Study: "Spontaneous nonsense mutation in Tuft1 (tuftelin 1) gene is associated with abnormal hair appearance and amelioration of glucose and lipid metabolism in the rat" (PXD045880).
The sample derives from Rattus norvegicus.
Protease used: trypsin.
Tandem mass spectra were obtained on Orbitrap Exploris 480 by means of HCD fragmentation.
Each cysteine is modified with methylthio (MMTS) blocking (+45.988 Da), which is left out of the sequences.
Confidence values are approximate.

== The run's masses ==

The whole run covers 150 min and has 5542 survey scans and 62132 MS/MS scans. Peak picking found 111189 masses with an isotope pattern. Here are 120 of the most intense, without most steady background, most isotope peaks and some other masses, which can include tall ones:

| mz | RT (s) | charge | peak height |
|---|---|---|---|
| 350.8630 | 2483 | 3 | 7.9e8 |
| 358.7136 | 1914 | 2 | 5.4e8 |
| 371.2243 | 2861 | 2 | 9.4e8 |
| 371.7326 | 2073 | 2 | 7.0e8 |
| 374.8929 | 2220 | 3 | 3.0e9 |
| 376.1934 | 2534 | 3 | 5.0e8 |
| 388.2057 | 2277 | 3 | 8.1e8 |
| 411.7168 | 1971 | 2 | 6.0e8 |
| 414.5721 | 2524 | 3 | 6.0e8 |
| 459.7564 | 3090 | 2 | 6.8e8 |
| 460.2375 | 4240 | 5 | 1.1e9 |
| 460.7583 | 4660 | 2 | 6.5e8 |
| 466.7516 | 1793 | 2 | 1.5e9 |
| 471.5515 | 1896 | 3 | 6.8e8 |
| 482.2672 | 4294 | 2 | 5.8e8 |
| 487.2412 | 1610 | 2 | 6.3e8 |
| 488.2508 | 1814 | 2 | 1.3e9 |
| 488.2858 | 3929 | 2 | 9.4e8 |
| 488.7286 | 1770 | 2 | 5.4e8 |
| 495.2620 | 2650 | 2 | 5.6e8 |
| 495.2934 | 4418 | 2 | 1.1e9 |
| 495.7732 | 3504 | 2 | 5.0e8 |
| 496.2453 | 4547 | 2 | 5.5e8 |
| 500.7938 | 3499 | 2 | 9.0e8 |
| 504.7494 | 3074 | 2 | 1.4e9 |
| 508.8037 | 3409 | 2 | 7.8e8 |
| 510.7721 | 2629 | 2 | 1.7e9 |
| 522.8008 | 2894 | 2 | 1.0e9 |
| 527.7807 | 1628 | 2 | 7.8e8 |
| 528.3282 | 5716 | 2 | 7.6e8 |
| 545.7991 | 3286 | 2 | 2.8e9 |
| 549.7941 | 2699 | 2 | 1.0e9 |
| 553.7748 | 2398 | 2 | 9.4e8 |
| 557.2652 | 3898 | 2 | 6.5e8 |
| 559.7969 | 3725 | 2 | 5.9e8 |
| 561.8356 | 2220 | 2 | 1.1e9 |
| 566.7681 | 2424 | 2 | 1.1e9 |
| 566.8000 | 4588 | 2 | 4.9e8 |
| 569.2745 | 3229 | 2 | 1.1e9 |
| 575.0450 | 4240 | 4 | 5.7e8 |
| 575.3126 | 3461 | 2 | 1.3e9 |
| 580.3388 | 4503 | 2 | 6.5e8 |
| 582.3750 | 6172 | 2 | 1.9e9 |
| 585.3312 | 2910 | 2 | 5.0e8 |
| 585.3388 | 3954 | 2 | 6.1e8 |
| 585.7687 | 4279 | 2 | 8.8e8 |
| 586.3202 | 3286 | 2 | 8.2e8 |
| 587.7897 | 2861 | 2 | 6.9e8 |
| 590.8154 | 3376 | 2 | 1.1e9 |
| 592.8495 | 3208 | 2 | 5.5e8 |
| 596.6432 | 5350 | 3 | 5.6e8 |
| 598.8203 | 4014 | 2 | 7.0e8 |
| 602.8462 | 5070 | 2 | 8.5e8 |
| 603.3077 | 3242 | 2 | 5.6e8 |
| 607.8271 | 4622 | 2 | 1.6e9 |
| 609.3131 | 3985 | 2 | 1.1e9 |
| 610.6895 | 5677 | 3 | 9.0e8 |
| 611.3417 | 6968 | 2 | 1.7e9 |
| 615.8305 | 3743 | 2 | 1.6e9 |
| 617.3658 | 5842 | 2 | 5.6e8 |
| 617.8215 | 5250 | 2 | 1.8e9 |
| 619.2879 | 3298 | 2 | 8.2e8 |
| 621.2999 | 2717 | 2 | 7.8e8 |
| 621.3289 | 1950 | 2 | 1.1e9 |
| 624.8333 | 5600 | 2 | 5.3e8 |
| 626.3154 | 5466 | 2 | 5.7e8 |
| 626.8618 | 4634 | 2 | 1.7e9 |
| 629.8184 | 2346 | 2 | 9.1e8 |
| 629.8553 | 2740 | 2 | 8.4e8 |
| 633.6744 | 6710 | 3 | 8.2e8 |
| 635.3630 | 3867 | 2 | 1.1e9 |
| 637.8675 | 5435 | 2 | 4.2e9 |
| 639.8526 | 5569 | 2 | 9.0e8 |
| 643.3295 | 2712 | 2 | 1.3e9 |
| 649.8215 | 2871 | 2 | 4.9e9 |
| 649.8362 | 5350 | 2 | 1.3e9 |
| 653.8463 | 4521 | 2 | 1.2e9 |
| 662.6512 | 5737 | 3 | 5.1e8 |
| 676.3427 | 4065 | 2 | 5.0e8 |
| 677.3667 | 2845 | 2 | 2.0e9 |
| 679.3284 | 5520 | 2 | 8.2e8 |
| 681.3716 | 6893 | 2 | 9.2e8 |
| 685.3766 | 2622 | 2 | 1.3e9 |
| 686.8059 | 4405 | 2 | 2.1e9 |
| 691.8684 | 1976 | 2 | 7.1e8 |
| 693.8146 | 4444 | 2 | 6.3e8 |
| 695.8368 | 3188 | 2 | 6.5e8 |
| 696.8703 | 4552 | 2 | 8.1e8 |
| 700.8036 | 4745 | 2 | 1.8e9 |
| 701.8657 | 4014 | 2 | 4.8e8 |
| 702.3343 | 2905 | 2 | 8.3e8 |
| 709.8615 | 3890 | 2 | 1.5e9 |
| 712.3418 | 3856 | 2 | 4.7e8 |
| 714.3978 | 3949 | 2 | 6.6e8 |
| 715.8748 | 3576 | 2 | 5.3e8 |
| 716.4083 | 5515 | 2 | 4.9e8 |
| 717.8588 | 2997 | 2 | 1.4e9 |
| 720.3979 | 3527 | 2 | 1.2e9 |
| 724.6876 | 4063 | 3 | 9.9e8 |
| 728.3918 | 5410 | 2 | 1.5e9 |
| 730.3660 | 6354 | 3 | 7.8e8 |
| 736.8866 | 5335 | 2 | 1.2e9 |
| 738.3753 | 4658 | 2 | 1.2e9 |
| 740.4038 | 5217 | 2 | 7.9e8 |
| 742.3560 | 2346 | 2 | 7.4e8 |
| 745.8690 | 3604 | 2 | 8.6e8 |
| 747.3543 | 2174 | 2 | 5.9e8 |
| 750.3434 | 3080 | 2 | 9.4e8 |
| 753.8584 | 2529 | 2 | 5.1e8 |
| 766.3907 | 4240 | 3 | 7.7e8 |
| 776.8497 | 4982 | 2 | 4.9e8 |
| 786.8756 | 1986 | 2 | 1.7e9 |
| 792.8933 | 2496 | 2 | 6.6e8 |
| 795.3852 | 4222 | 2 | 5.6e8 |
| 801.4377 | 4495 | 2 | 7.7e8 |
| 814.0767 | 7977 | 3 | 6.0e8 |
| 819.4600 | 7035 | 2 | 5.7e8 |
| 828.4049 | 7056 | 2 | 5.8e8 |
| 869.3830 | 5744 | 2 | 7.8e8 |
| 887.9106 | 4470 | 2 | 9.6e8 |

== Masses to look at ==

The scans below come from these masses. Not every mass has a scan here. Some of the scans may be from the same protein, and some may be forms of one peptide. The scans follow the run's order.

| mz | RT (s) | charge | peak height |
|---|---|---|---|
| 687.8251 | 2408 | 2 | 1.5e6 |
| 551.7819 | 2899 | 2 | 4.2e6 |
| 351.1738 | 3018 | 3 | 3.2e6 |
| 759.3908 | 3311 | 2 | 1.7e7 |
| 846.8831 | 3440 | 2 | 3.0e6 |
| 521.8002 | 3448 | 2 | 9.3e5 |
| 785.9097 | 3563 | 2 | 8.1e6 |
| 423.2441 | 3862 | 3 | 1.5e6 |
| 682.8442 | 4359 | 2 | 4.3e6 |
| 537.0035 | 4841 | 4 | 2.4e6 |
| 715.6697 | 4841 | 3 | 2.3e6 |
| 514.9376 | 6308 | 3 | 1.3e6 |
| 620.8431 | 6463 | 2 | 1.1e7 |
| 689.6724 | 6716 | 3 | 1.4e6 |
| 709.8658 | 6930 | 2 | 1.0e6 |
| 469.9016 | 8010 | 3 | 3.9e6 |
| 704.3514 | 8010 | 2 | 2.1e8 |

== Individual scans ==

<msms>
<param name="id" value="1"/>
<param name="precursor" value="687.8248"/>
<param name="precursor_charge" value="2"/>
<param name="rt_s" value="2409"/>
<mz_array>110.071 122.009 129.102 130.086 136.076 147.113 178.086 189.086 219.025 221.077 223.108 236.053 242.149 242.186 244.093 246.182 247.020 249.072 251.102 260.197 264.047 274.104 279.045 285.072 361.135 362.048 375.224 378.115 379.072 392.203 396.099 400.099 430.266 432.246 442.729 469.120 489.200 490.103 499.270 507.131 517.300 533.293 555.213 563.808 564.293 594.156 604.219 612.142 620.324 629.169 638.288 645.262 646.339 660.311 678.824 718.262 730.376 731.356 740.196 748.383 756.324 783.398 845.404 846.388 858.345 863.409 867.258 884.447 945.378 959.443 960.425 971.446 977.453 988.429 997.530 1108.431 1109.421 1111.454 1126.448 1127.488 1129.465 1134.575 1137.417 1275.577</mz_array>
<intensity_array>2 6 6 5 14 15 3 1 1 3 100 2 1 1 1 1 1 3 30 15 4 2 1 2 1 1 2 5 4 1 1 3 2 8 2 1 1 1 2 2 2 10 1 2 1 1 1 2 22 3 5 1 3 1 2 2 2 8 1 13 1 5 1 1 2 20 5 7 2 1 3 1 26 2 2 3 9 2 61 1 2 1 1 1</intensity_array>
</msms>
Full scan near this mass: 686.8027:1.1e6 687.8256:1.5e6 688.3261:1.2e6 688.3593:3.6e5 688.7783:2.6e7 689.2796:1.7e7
Peptide: VCEITHESPSVK
Probability correct: 99%
Marked peaks:
y1 147.113
y2 246.182
y4 430.266
y5 517.300
y6 646.339
y7 783.398
y7^2 392.203
y8 884.447
y8^2 442.729
y9 997.530
y9^2 499.270
y11 1275.577
y11^2 638.288
b2 249.072
b3 378.115
b7 858.345
b8 945.378
b10 1129.465
y1-H2O 129.102
y1-NH3 130.086
b10-H2O 1111.454
a2 221.077
precursor-H2O^2 678.824
immonium H 110.071
Likely also present: SYCNDQSTGDIK (2+), giving b2 251.102, y2 260.197, y3 375.224, b3 400.099, y4 432.246, y5 533.293, y6 620.324, b5 629.169, y7 748.383, y8 863.409, y9 977.453, y10 1126.448

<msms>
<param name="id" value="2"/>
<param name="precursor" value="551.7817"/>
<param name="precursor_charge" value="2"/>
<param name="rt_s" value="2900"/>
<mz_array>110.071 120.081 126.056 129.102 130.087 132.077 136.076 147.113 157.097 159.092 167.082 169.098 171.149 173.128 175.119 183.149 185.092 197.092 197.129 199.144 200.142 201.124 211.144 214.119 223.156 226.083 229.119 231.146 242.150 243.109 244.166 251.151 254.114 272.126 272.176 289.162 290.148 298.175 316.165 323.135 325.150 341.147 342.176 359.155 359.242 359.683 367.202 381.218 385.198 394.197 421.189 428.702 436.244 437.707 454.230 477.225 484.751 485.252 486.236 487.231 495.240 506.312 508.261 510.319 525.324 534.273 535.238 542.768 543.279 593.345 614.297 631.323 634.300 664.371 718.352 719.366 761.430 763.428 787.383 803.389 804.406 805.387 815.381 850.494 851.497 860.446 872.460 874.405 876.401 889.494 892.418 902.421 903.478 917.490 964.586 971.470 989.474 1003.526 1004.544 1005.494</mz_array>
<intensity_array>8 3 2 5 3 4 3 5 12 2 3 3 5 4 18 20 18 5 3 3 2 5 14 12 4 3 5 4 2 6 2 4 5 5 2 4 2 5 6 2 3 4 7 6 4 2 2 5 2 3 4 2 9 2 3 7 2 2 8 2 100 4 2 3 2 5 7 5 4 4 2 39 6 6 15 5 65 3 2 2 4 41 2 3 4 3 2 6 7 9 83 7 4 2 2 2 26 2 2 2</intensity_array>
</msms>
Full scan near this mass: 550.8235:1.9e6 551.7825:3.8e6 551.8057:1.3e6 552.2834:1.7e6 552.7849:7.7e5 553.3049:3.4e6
Peptide: LPSSSPLMDR
Probability correct: 99%
Marked peaks:
y1 175.119
y2 290.148
y3 421.189
y4 534.273
y5 631.323
y5^2 316.165
y6 718.352
y6^2 359.683
y7 805.387
y8 892.418
y9 989.474
y9^2 495.240
b2 211.144
b3 298.175
y5-NH3 614.297
y7-H2O 787.383
y7-H2O^2 394.197
y8-H2O 874.405
y8-H2O^2 437.707
y9-H2O 971.470
y9-H2O^2 486.236
b4-H2O 367.202
b5-H2O 454.230
b7-H2O 664.371
a2 183.149
internal-PS-CO 157.097
internal-PS-H2O 167.082
internal-PS 185.092
internal-PSS-H2O 254.114
internal-PSS 272.126
internal-PSSS 359.155
Likely also present: VNQPASFAIR (2+), giving b2 214.119, b3 342.176, y3 359.242, y4 506.312, y5 593.345, y7 761.430, y8 889.494, y9 1003.526

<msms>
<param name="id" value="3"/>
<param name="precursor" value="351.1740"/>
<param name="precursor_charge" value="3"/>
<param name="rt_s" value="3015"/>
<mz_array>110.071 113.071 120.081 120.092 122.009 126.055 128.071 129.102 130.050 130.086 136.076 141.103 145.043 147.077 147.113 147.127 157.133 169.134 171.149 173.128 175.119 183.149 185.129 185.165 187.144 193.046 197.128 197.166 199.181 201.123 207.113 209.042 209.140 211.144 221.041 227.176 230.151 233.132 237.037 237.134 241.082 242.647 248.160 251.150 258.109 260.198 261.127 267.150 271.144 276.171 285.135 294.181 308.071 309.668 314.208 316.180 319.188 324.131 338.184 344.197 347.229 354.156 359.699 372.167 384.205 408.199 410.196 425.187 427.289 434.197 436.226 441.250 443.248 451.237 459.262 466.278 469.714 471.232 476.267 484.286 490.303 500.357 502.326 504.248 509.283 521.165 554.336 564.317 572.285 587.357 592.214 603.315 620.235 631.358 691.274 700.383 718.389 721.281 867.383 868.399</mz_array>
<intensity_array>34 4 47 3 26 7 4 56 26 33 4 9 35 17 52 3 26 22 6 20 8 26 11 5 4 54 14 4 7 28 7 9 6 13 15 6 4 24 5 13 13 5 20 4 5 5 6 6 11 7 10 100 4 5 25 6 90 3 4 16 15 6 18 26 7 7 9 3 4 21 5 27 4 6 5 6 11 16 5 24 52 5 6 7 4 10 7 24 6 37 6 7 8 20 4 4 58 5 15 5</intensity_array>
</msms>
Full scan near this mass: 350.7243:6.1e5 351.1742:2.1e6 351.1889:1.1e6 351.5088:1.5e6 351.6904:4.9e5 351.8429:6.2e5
Peptide: IACSFHVTK
Probability correct: 99%
Marked peaks:
y1 147.113
y2 248.160
y3 347.229
y4 484.286
y4^2 242.647
y5 631.358
y5^2 316.180
y6 718.389
y6^2 359.699
y7 867.383
y7^2 434.197
y8^2 469.714
b2 185.129
y1-H2O 129.102
y1-NH3 130.086
y2-H2O 230.151
y4-H2O 466.278
y6-H2O 700.383
y7-H2O^2 425.187
a2 157.133
internal-ACS 308.071
internal-HVT 338.184
internal-SFH-H2O 354.156
internal-SFH 372.167
internal-FHV 384.205
internal-SFHV 471.232
internal-CSFH 521.165
immonium H 110.071
immonium F 120.081

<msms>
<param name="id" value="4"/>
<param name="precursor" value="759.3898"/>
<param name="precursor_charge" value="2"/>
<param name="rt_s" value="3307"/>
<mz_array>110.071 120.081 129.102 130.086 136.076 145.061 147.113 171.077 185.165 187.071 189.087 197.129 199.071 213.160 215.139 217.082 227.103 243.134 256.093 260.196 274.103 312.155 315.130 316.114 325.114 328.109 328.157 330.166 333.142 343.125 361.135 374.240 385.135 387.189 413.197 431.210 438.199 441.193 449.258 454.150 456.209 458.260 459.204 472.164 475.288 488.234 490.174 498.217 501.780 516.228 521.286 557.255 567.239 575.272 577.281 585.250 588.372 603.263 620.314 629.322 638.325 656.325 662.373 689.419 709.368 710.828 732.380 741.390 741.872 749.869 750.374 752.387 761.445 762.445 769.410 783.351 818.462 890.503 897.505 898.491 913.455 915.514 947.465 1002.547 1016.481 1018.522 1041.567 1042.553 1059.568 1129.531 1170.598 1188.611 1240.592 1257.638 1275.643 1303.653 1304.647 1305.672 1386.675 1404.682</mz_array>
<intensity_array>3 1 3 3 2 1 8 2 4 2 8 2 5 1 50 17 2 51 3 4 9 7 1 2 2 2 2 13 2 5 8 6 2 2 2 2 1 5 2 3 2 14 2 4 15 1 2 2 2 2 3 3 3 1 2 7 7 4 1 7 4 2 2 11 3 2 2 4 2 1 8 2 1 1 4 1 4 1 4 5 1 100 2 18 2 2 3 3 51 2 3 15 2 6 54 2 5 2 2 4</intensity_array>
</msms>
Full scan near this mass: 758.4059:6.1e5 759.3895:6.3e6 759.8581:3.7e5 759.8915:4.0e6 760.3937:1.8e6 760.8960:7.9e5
Peptide: LESEGSPETLTNLK
Probability correct: 99%
Marked peaks:
y1 147.113
y2 260.196
y3 374.240
y4 475.288
y5 588.372
y6 689.419
y7 818.462
y8 915.514
y8^2 458.260
y9 1002.547
y9^2 501.780
y10 1059.568
y11 1188.611
y12 1275.643
y12^2 638.325
y13 1404.682
b2 243.134
b3 330.166
b4 459.204
b5 516.228
b6 603.263
y1-H2O 129.102
y1-NH3 130.086
y8-H2O 897.505
y8-NH3 898.491
y8-H2O^2 449.258
y10-H2O 1041.567
y10-H2O^2 521.286
y11-H2O 1170.598
y12-H2O 1257.638
y12-H2O^2 629.322
y13-H2O 1386.675
b3-H2O 312.155
b4-H2O 441.193
b5-H2O 498.217
b6-H2O 585.250
a2 215.139
a5 488.234
internal-GS 145.061
internal-EG 187.071
internal-ES-CO 189.087
internal-ES-H2O 199.071
internal-ES 217.082
internal-PE 227.103
internal-SEG-H2O 256.093
internal-SEG 274.103
internal-SEGS 361.135
internal-PETLTN 656.325

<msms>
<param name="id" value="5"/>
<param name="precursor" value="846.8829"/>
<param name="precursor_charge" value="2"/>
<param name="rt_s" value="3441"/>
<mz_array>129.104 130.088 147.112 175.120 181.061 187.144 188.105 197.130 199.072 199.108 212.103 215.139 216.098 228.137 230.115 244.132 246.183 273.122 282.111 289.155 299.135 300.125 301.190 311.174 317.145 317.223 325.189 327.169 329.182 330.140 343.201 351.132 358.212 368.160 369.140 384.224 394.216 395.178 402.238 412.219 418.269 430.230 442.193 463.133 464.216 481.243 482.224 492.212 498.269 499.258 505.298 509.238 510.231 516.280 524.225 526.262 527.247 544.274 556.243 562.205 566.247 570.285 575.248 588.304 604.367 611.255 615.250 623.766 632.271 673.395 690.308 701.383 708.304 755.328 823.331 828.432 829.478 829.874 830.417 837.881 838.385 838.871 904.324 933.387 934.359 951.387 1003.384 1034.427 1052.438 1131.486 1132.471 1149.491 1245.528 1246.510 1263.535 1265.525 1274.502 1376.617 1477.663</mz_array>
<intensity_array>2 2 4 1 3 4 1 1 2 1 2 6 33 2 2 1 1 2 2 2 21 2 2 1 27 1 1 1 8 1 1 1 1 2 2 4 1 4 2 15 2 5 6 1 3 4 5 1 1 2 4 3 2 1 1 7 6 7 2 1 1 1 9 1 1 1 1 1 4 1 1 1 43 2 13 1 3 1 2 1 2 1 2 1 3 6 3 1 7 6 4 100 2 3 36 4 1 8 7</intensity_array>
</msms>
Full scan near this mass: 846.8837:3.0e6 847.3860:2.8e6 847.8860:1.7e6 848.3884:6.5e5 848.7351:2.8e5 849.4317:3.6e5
Peptide: SQTLNPTQDPSECVK
Probability correct: 99%
Marked peaks:
y1 147.112
y2 246.183
y3 395.178
y4 524.225
y5 611.255
y6 708.304
y7 823.331
y8 951.387
y9 1052.438
y10 1149.491
y10^2 575.248
y11 1263.535
y11^2 632.271
y12 1376.617
y13 1477.663
b2 216.098
b3 317.145
b4 430.230
b5 544.274
y1-H2O 129.104
y1-NH3 130.088
y8-H2O 933.387
y8-NH3 934.359
y9-H2O 1034.427
y10-H2O 1131.486
y10-NH3 1132.471
y10-H2O^2 566.247
y11-H2O 1245.528
y11-NH3 1246.510
b2-NH3 199.072
b3-H2O 299.135
b4-H2O 412.219
b5-H2O 526.262
b5-NH3 527.247
a2 188.105
a4 402.238
a5 516.280
precursor-H2O^2 837.881
internal-TL-CO 187.144
internal-TL-H2O 197.130
internal-PT 199.108
internal-NP 212.103
internal-TL 215.139
internal-QT 230.115
internal-TLN-H2O 311.174
internal-LNP 325.189
internal-PTQ 327.169
internal-TLN 329.182
internal-PTQD 442.193
internal-PSEC 463.133
precursor-H2O^2 13C 838.385

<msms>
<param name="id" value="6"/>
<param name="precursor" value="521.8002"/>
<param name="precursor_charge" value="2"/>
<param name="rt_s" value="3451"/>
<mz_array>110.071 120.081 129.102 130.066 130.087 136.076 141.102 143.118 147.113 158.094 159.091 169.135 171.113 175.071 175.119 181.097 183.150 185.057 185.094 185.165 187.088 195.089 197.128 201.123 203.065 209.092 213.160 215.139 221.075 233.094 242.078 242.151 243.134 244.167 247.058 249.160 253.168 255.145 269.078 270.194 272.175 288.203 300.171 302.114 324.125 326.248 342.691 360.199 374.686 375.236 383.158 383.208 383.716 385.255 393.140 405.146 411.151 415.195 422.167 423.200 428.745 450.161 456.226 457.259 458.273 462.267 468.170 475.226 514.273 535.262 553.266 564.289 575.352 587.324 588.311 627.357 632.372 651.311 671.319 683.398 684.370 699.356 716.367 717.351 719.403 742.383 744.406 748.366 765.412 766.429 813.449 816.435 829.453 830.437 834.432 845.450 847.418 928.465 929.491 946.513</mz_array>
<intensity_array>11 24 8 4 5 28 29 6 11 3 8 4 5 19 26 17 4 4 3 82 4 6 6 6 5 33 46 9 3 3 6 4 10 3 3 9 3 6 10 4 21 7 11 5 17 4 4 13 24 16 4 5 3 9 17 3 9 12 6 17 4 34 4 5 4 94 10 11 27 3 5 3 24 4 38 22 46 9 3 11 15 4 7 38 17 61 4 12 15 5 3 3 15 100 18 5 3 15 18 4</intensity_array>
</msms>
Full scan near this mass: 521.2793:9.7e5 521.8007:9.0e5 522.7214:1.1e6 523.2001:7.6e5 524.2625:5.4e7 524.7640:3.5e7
Peptide: IVLEIDNAR
Probability correct: 60%
Alternative assignments: VILEIDNAR, probability 35%
Marked peaks, assuming the first:
y1 175.119
y3 360.199
y4 475.226
y5 588.311
y6 717.351
y7 830.437
b2 213.160
b3 326.248
b6 683.398
y1-NH3 158.094
a2 185.165

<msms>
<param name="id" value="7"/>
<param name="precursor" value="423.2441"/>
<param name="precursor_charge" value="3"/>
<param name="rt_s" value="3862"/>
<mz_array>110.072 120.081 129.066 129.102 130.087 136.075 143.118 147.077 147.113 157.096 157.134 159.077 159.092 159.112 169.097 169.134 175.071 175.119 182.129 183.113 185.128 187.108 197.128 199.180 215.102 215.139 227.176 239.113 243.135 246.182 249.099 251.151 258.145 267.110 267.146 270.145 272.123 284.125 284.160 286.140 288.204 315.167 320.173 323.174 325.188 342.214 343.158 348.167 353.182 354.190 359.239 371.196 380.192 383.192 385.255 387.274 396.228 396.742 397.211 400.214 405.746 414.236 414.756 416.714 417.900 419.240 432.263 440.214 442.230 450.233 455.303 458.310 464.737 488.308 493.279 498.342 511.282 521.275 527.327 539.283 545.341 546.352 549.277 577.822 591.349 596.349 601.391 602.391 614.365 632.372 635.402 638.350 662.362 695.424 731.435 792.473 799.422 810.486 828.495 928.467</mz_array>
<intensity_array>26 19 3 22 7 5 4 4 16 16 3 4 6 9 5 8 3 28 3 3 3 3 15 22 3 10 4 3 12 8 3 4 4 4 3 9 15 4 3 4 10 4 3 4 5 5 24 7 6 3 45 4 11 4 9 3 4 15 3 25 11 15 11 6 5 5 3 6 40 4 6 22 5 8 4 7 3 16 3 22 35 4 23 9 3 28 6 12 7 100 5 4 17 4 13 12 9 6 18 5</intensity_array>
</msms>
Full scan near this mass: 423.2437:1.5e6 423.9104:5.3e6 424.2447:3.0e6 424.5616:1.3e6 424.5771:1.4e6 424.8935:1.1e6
Peptide: IILEHISTWR
Probability correct: 99%
Marked peaks:
y1 175.119
y4 549.277
y5 662.362
y6 799.422
y6^2 400.214
y7 928.467
y7^2 464.737
y8^2 521.275
y9^2 577.822
b2 227.176
y5-NH3^2 323.174
a2 199.180
immonium H 110.072
immonium W 159.092

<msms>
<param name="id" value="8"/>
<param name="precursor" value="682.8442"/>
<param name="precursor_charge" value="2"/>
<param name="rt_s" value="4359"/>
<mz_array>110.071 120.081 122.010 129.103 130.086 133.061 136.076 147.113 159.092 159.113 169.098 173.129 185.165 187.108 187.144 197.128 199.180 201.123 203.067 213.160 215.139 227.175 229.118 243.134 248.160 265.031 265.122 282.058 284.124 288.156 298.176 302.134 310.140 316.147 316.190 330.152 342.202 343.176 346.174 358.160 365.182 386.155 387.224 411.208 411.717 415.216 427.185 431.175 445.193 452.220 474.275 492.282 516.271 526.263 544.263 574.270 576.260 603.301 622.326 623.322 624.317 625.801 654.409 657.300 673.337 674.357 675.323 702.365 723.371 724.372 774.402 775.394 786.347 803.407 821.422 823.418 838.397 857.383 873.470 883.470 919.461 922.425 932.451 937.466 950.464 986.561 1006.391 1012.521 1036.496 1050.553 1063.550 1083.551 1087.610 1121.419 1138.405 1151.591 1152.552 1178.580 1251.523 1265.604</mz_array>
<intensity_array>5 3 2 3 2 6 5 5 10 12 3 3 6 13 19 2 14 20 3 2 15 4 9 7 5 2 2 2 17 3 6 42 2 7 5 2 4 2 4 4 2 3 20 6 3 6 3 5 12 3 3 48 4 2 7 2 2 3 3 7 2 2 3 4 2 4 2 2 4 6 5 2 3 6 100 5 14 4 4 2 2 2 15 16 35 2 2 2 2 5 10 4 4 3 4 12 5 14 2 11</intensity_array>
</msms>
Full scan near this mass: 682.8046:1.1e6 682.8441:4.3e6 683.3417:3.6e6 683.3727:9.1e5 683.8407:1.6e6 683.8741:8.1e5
Peptide: VSDIEPTMPFTK
Probability correct: 99%
Marked peaks:
y1 147.113
y2 248.160
y4 492.282
y5 623.322
y6 724.372
y7 821.422
y7^2 411.208
y8 950.464
y9 1063.550
y10 1178.580
y11 1265.604
b2 187.108
b3 302.134
b4 415.216
b5 544.263
y1-H2O 129.103
y1-NH3 130.086
y4-H2O 474.275
y7-H2O 803.407
y8-H2O 932.451
b2-H2O 169.098
b3-H2O 284.124
a2 159.113
a4 387.224
internal-DI-CO 201.123
internal-SD 203.067
internal-DI 229.118
internal-IE 243.134
internal-PFT 346.174
internal-DIE 358.160
internal-SDIE 445.193
internal-PTMPF 574.270
immonium F 120.081
Likely also present: TLTIVDTGIGM(+15.99)TK (2+), giving b2 215.139, y4 452.220, y6 622.326, y7 723.371, y8 838.397, y9 937.466, y10 1050.553, y11 1151.591

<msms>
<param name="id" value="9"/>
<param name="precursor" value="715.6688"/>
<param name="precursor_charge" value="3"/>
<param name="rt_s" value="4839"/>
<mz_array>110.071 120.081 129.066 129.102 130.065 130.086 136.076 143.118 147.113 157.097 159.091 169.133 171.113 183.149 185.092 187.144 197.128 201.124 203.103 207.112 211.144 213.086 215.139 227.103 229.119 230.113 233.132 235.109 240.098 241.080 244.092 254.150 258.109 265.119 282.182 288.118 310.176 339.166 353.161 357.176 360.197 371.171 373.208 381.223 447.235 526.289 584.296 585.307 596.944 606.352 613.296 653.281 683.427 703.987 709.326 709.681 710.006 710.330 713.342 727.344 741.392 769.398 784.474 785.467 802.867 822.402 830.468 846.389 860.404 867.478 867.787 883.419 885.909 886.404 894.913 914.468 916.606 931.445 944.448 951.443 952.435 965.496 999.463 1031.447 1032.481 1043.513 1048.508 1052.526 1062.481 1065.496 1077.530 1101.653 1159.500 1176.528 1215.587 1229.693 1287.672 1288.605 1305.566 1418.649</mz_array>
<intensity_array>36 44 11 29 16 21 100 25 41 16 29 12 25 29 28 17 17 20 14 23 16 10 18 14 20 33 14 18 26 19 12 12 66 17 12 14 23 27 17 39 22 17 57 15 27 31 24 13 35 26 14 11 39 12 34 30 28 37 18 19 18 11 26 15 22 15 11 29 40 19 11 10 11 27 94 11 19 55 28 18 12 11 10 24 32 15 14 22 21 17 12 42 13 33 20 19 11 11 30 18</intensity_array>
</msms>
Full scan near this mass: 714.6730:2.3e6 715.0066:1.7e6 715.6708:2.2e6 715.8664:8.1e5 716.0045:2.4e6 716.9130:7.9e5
Peptide: QEVPSWLENMAFEHHYK
Probability correct: 99%
Marked peaks:
y1 147.113
y2 310.176
y3 447.235
y4 584.296
y5 713.342
y6 860.404
y7 931.445
y8 1062.481
y9 1176.528
y10 1305.566
y10^2 653.281
y11 1418.649
y12^2 802.867
y13^2 846.389
y14^2 894.913
y14^3 596.944
y15^2 944.448
b2 258.109
b3 357.176
b6 727.344
y1-H2O 129.102
y1-NH3 130.086
y9-NH3 1159.500
y14-H2O^2 885.909
y14-NH3^2 886.404
b2-H2O 240.098
b2-NH3 241.080
b3-H2O 339.166
b6-H2O 709.326
b7-H2O 822.402
b8-H2O 951.443
b8-NH3 952.435
b9-H2O 1065.496
a2 230.113
internal-PS-CO 157.097
internal-VP-CO 169.133
internal-PS 185.092
internal-VP 197.128
internal-EV-CO 201.124
internal-EV 229.119
internal-EN 244.092
internal-PSW-H2O 353.161
internal-PSW 371.171
internal-PSWLE 613.296
immonium H 110.071
immonium F 120.081
immonium Y 136.076
immonium W 159.091

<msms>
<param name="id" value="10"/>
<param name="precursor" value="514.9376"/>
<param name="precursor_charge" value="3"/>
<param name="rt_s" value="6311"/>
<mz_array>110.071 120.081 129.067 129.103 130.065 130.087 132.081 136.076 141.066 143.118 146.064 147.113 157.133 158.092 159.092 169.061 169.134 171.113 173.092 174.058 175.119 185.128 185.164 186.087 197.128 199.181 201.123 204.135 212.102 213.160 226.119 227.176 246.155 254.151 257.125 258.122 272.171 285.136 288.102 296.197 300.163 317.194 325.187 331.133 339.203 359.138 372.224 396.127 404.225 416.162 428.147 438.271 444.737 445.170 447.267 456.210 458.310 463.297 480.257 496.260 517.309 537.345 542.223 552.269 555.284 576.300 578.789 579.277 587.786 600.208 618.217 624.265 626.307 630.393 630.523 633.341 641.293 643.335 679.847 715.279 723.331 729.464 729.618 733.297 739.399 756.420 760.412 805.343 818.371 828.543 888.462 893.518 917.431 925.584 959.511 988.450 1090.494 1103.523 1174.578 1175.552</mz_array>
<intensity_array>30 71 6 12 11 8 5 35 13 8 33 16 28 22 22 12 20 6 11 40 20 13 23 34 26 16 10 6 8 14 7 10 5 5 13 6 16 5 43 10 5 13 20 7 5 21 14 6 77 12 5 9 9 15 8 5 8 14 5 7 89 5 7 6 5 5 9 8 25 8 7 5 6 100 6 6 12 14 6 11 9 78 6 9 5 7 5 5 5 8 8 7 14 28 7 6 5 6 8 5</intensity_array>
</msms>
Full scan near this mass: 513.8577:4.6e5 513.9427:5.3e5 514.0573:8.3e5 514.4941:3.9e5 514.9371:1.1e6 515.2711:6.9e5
Peptide: (+42.01)-MNAGSDPVVIISAAR
Probability correct: 99%
Marked peaks:
y1 175.119
y2 246.155
y3 317.194
y4 404.225
y5 517.309
y6 630.393
y7 729.464
y9 925.584
y9^2 463.297
b1 174.058
b2 288.102
b3 359.138
b4 416.162
b6 618.217
b7 715.279
y1-NH3 158.092
y3-NH3 300.163
b6-H2O 600.208
a1 146.064
internal-AG 129.067
internal-PV-CO 169.134
internal-VI-CO 185.164
internal-NA 186.087
internal-PV 197.128
internal-II-CO 199.181
internal-IS 201.123
internal-VI 213.160
internal-II 227.176
internal-PVV 296.197

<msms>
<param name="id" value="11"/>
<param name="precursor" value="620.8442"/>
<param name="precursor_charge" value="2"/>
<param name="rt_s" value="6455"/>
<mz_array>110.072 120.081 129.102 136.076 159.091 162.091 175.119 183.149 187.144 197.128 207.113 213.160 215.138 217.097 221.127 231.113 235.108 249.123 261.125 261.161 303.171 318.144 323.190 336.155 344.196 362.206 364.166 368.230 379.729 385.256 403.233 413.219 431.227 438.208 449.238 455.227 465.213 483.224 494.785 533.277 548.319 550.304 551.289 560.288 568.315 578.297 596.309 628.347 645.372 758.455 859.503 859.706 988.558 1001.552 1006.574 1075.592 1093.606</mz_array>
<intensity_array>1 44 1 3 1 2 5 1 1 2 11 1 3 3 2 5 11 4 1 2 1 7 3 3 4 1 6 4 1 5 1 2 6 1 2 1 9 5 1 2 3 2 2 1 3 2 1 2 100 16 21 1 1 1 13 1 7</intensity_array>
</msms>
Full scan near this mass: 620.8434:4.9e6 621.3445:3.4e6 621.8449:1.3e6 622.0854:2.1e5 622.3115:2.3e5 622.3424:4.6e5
Peptide: FSFTLPYPLR
Probability correct: 99%
Marked peaks:
y1 175.119
y3 385.256
y4 548.319
y5 645.372
y5^2 323.190
y6 758.455
y6^2 379.729
y7 859.503
y8 1006.574
y9 1093.606
b2 235.108
b4 483.224
b5 596.309
y3-NH3 368.230
y5-NH3 628.347
y8-H2O 988.558
y8-H2O^2 494.785
y9-H2O 1075.592
b2-H2O 217.097
b3-H2O 364.166
b4-H2O 465.213
b5-H2O 578.297
a2 207.113
a4 455.227
a5 568.315
internal-TL-CO 187.144
internal-TL-H2O 197.128
internal-TL 215.138
internal-FT-CO 221.127
internal-FT-H2O 231.113
internal-FT 249.123
internal-PY 261.125
internal-SFT-H2O 318.144
internal-SFT 336.155
internal-FTL-H2O 344.196
internal-FTL 362.206
internal-SFTL 449.238
immonium F 120.081
immonium Y 136.076

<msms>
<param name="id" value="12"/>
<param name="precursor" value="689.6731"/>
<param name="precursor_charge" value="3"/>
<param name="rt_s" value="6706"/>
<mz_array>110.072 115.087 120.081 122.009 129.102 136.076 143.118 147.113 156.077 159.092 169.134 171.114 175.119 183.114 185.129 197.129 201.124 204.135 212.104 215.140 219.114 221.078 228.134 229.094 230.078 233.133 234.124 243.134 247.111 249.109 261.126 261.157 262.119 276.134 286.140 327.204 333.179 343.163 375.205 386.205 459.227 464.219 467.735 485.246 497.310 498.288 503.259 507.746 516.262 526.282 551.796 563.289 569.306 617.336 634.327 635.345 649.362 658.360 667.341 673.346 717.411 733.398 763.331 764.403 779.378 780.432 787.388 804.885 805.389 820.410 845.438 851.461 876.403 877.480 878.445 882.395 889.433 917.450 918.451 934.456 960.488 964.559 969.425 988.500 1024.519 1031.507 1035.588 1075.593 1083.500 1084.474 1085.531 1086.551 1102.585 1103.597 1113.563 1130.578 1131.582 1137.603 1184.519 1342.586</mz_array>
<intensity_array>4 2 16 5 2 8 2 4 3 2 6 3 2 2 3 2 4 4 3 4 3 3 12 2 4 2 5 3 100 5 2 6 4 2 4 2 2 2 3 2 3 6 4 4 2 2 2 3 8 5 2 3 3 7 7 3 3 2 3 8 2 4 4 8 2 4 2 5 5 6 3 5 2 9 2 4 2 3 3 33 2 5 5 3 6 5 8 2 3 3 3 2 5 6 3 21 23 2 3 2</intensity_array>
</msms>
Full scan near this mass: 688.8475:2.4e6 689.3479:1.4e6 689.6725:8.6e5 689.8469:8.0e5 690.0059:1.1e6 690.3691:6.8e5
Peptide: GAVVGIDLGTTNSCVAVMEGK
Probability correct: 90%
Marked peaks:
y1 147.113
y2 204.135
y3 333.179
y4 464.219
y5 563.289
y6 634.327
y7 733.398
y8 882.395
y9 969.425
y11 1184.519
y13 1342.586
b3 228.134
b4 327.204
b6 497.310
y1-H2O 129.102

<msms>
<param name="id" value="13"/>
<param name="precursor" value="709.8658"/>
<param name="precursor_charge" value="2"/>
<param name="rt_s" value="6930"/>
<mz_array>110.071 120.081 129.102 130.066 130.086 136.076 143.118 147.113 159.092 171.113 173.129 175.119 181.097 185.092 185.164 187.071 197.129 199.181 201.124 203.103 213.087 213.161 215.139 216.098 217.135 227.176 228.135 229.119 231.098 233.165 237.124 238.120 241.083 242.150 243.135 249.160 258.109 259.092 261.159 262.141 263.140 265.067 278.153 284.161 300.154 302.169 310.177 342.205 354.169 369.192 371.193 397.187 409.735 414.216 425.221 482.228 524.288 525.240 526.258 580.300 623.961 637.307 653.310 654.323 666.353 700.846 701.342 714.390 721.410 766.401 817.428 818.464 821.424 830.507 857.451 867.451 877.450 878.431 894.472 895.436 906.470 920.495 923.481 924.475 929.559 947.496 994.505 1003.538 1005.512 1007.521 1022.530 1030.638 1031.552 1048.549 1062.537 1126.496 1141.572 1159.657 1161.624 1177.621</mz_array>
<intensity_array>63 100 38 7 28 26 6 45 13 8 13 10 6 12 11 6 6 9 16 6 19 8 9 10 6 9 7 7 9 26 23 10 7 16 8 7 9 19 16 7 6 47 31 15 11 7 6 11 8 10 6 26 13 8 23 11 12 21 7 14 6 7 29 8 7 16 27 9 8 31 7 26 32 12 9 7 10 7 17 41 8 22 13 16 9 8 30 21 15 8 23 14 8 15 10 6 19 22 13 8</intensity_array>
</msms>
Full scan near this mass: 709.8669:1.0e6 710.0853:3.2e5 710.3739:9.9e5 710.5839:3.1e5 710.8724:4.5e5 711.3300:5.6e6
Peptide: MNRPAPVEVSYR
Probability correct: 90%
Marked peaks:
y1 175.119
y3 425.221
y4 524.288
y8 920.495
b7 766.401
b8 895.436
b9 994.505
b8-H2O 877.450
b8-NH3 878.431
a8 867.451
precursor-H2O^2 700.846
precursor-NH3^2 701.342
immonium Y 136.076

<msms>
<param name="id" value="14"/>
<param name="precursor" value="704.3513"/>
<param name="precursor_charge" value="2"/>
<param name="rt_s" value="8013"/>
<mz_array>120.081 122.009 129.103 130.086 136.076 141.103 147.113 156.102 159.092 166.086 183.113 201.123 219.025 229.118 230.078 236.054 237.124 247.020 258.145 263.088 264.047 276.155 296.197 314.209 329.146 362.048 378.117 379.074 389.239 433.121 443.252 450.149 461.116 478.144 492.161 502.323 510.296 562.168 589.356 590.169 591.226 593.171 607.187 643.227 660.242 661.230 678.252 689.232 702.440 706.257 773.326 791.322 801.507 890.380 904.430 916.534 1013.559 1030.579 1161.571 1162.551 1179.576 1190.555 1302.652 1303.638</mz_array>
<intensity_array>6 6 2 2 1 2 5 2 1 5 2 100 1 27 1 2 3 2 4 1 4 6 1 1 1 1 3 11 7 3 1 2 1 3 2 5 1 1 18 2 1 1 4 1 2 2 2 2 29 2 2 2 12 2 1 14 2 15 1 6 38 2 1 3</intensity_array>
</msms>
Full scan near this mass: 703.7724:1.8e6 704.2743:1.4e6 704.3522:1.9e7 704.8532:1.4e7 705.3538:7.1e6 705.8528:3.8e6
Peptide: DICNDVLSLLEK
Probability correct: 99%
Marked peaks:
y1 147.113
y2 276.155
y3 389.239
y4 502.323
y5 589.356
y6 702.440
y7 801.507
y8 916.534
y9 1030.579
y10 1179.576
b2 229.118
b3 378.117
b4 492.161
b5 607.187
b6 706.257
y1-H2O 129.103
y1-NH3 130.086
y2-H2O 258.145
y9-NH3 1013.559
y10-H2O 1161.571
y10-NH3 1162.551
b6-NH3 689.232
a2 201.123
internal-ND 230.078
internal-CN-CO 236.054
internal-IC 263.088
internal-CN 264.047
internal-LSL-H2O 296.197
internal-LSL 314.209
internal-NDV 329.146
internal-CND 379.074
internal-SLLE 443.252
internal-CNDV 478.144

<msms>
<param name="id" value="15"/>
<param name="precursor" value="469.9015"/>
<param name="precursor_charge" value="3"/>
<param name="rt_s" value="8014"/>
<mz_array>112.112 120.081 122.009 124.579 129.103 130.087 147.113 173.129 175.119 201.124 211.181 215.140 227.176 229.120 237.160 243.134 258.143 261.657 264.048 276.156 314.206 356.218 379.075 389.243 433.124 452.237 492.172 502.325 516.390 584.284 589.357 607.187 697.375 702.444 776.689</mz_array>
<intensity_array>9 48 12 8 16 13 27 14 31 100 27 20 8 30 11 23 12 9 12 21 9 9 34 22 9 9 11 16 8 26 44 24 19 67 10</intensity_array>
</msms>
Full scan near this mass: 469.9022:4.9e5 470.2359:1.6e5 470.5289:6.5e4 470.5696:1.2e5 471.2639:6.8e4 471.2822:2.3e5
The same neutral mass as scan 14, in a different charge state and at about the same time. Shared peaks include that scan's b2, b5, y1, y2, y3, y4, y5 and y6.
Peptide: DICNDVLSLLEK
Probability correct: 99%
Marked peaks:
y1 147.113
y2 276.156
y3 389.243
y4 502.325
y5 589.357
y6 702.444
b2 229.120
b5 607.187
y1-H2O 129.103
y1-NH3 130.087
y2-H2O 258.143
a2 201.124
internal-LE-CO 215.140
internal-LL 227.176
internal-LE 243.134
internal-CN 264.048
internal-LSL 314.206
internal-LLE 356.218
internal-CND 379.075

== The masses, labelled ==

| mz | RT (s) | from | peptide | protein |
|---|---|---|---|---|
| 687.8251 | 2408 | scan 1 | VCEITHESPSVK | Oxnad1 |
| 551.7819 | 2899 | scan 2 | LPSSSPLMDR | Stbd1 |
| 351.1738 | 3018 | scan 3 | IACSFHVTK | Oxnad1 |
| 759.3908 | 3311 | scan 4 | LESEGSPETLTNLK | Hacd3 |
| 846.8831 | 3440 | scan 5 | SQTLNPTQDPSECVK | Slco1a4 |
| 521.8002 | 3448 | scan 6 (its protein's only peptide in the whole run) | IVLEIDNAR (uncertain) | Krt13 (or a close relative), a contaminant, if the peptide is right (rests on one peptide) |
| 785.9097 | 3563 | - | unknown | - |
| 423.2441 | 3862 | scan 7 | IILEHISTWR | Commd9 |
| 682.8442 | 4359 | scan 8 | VSDIEPTMPFTK | Pitrm1 |
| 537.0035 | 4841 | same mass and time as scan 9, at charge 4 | QEVPSWLENMAFEHHYK | a variant or close relative of Ddx3y |
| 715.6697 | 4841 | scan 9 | QEVPSWLENMAFEHHYK | a variant or close relative of Ddx3y |
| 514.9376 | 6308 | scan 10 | (+42.01)-MNAGSDPVVIISAAR | Acat2 |
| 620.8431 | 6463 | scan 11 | FSFTLPYPLR | Hacd3 |
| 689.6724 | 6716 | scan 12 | GAVVGIDLGTTNSCVAVMEGK | Hspa9 |
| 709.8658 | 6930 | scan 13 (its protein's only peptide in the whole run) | MNRPAPVEVSYR | Ptp4a3 (rests on one peptide) |
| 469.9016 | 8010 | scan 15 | DICNDVLSLLEK | Ywhaz |
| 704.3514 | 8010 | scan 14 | DICNDVLSLLEK | Ywhaz |

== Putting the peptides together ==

- Scans 1 and 3: 2 peptides of Oxidoreductase NAD-binding domain-containing protein 1 (Oxnad1, A6KFX2). These scans cover residues 90-101 and 261-269 of its 334 residues.
- Scans 4 and 11: 2 peptides of Very-long-chain (3R)-3-hydroxyacyl-CoA dehydratase (Hacd3, A6J5D7). These scans cover residues 133-146 and 310-319 of its 362 residues.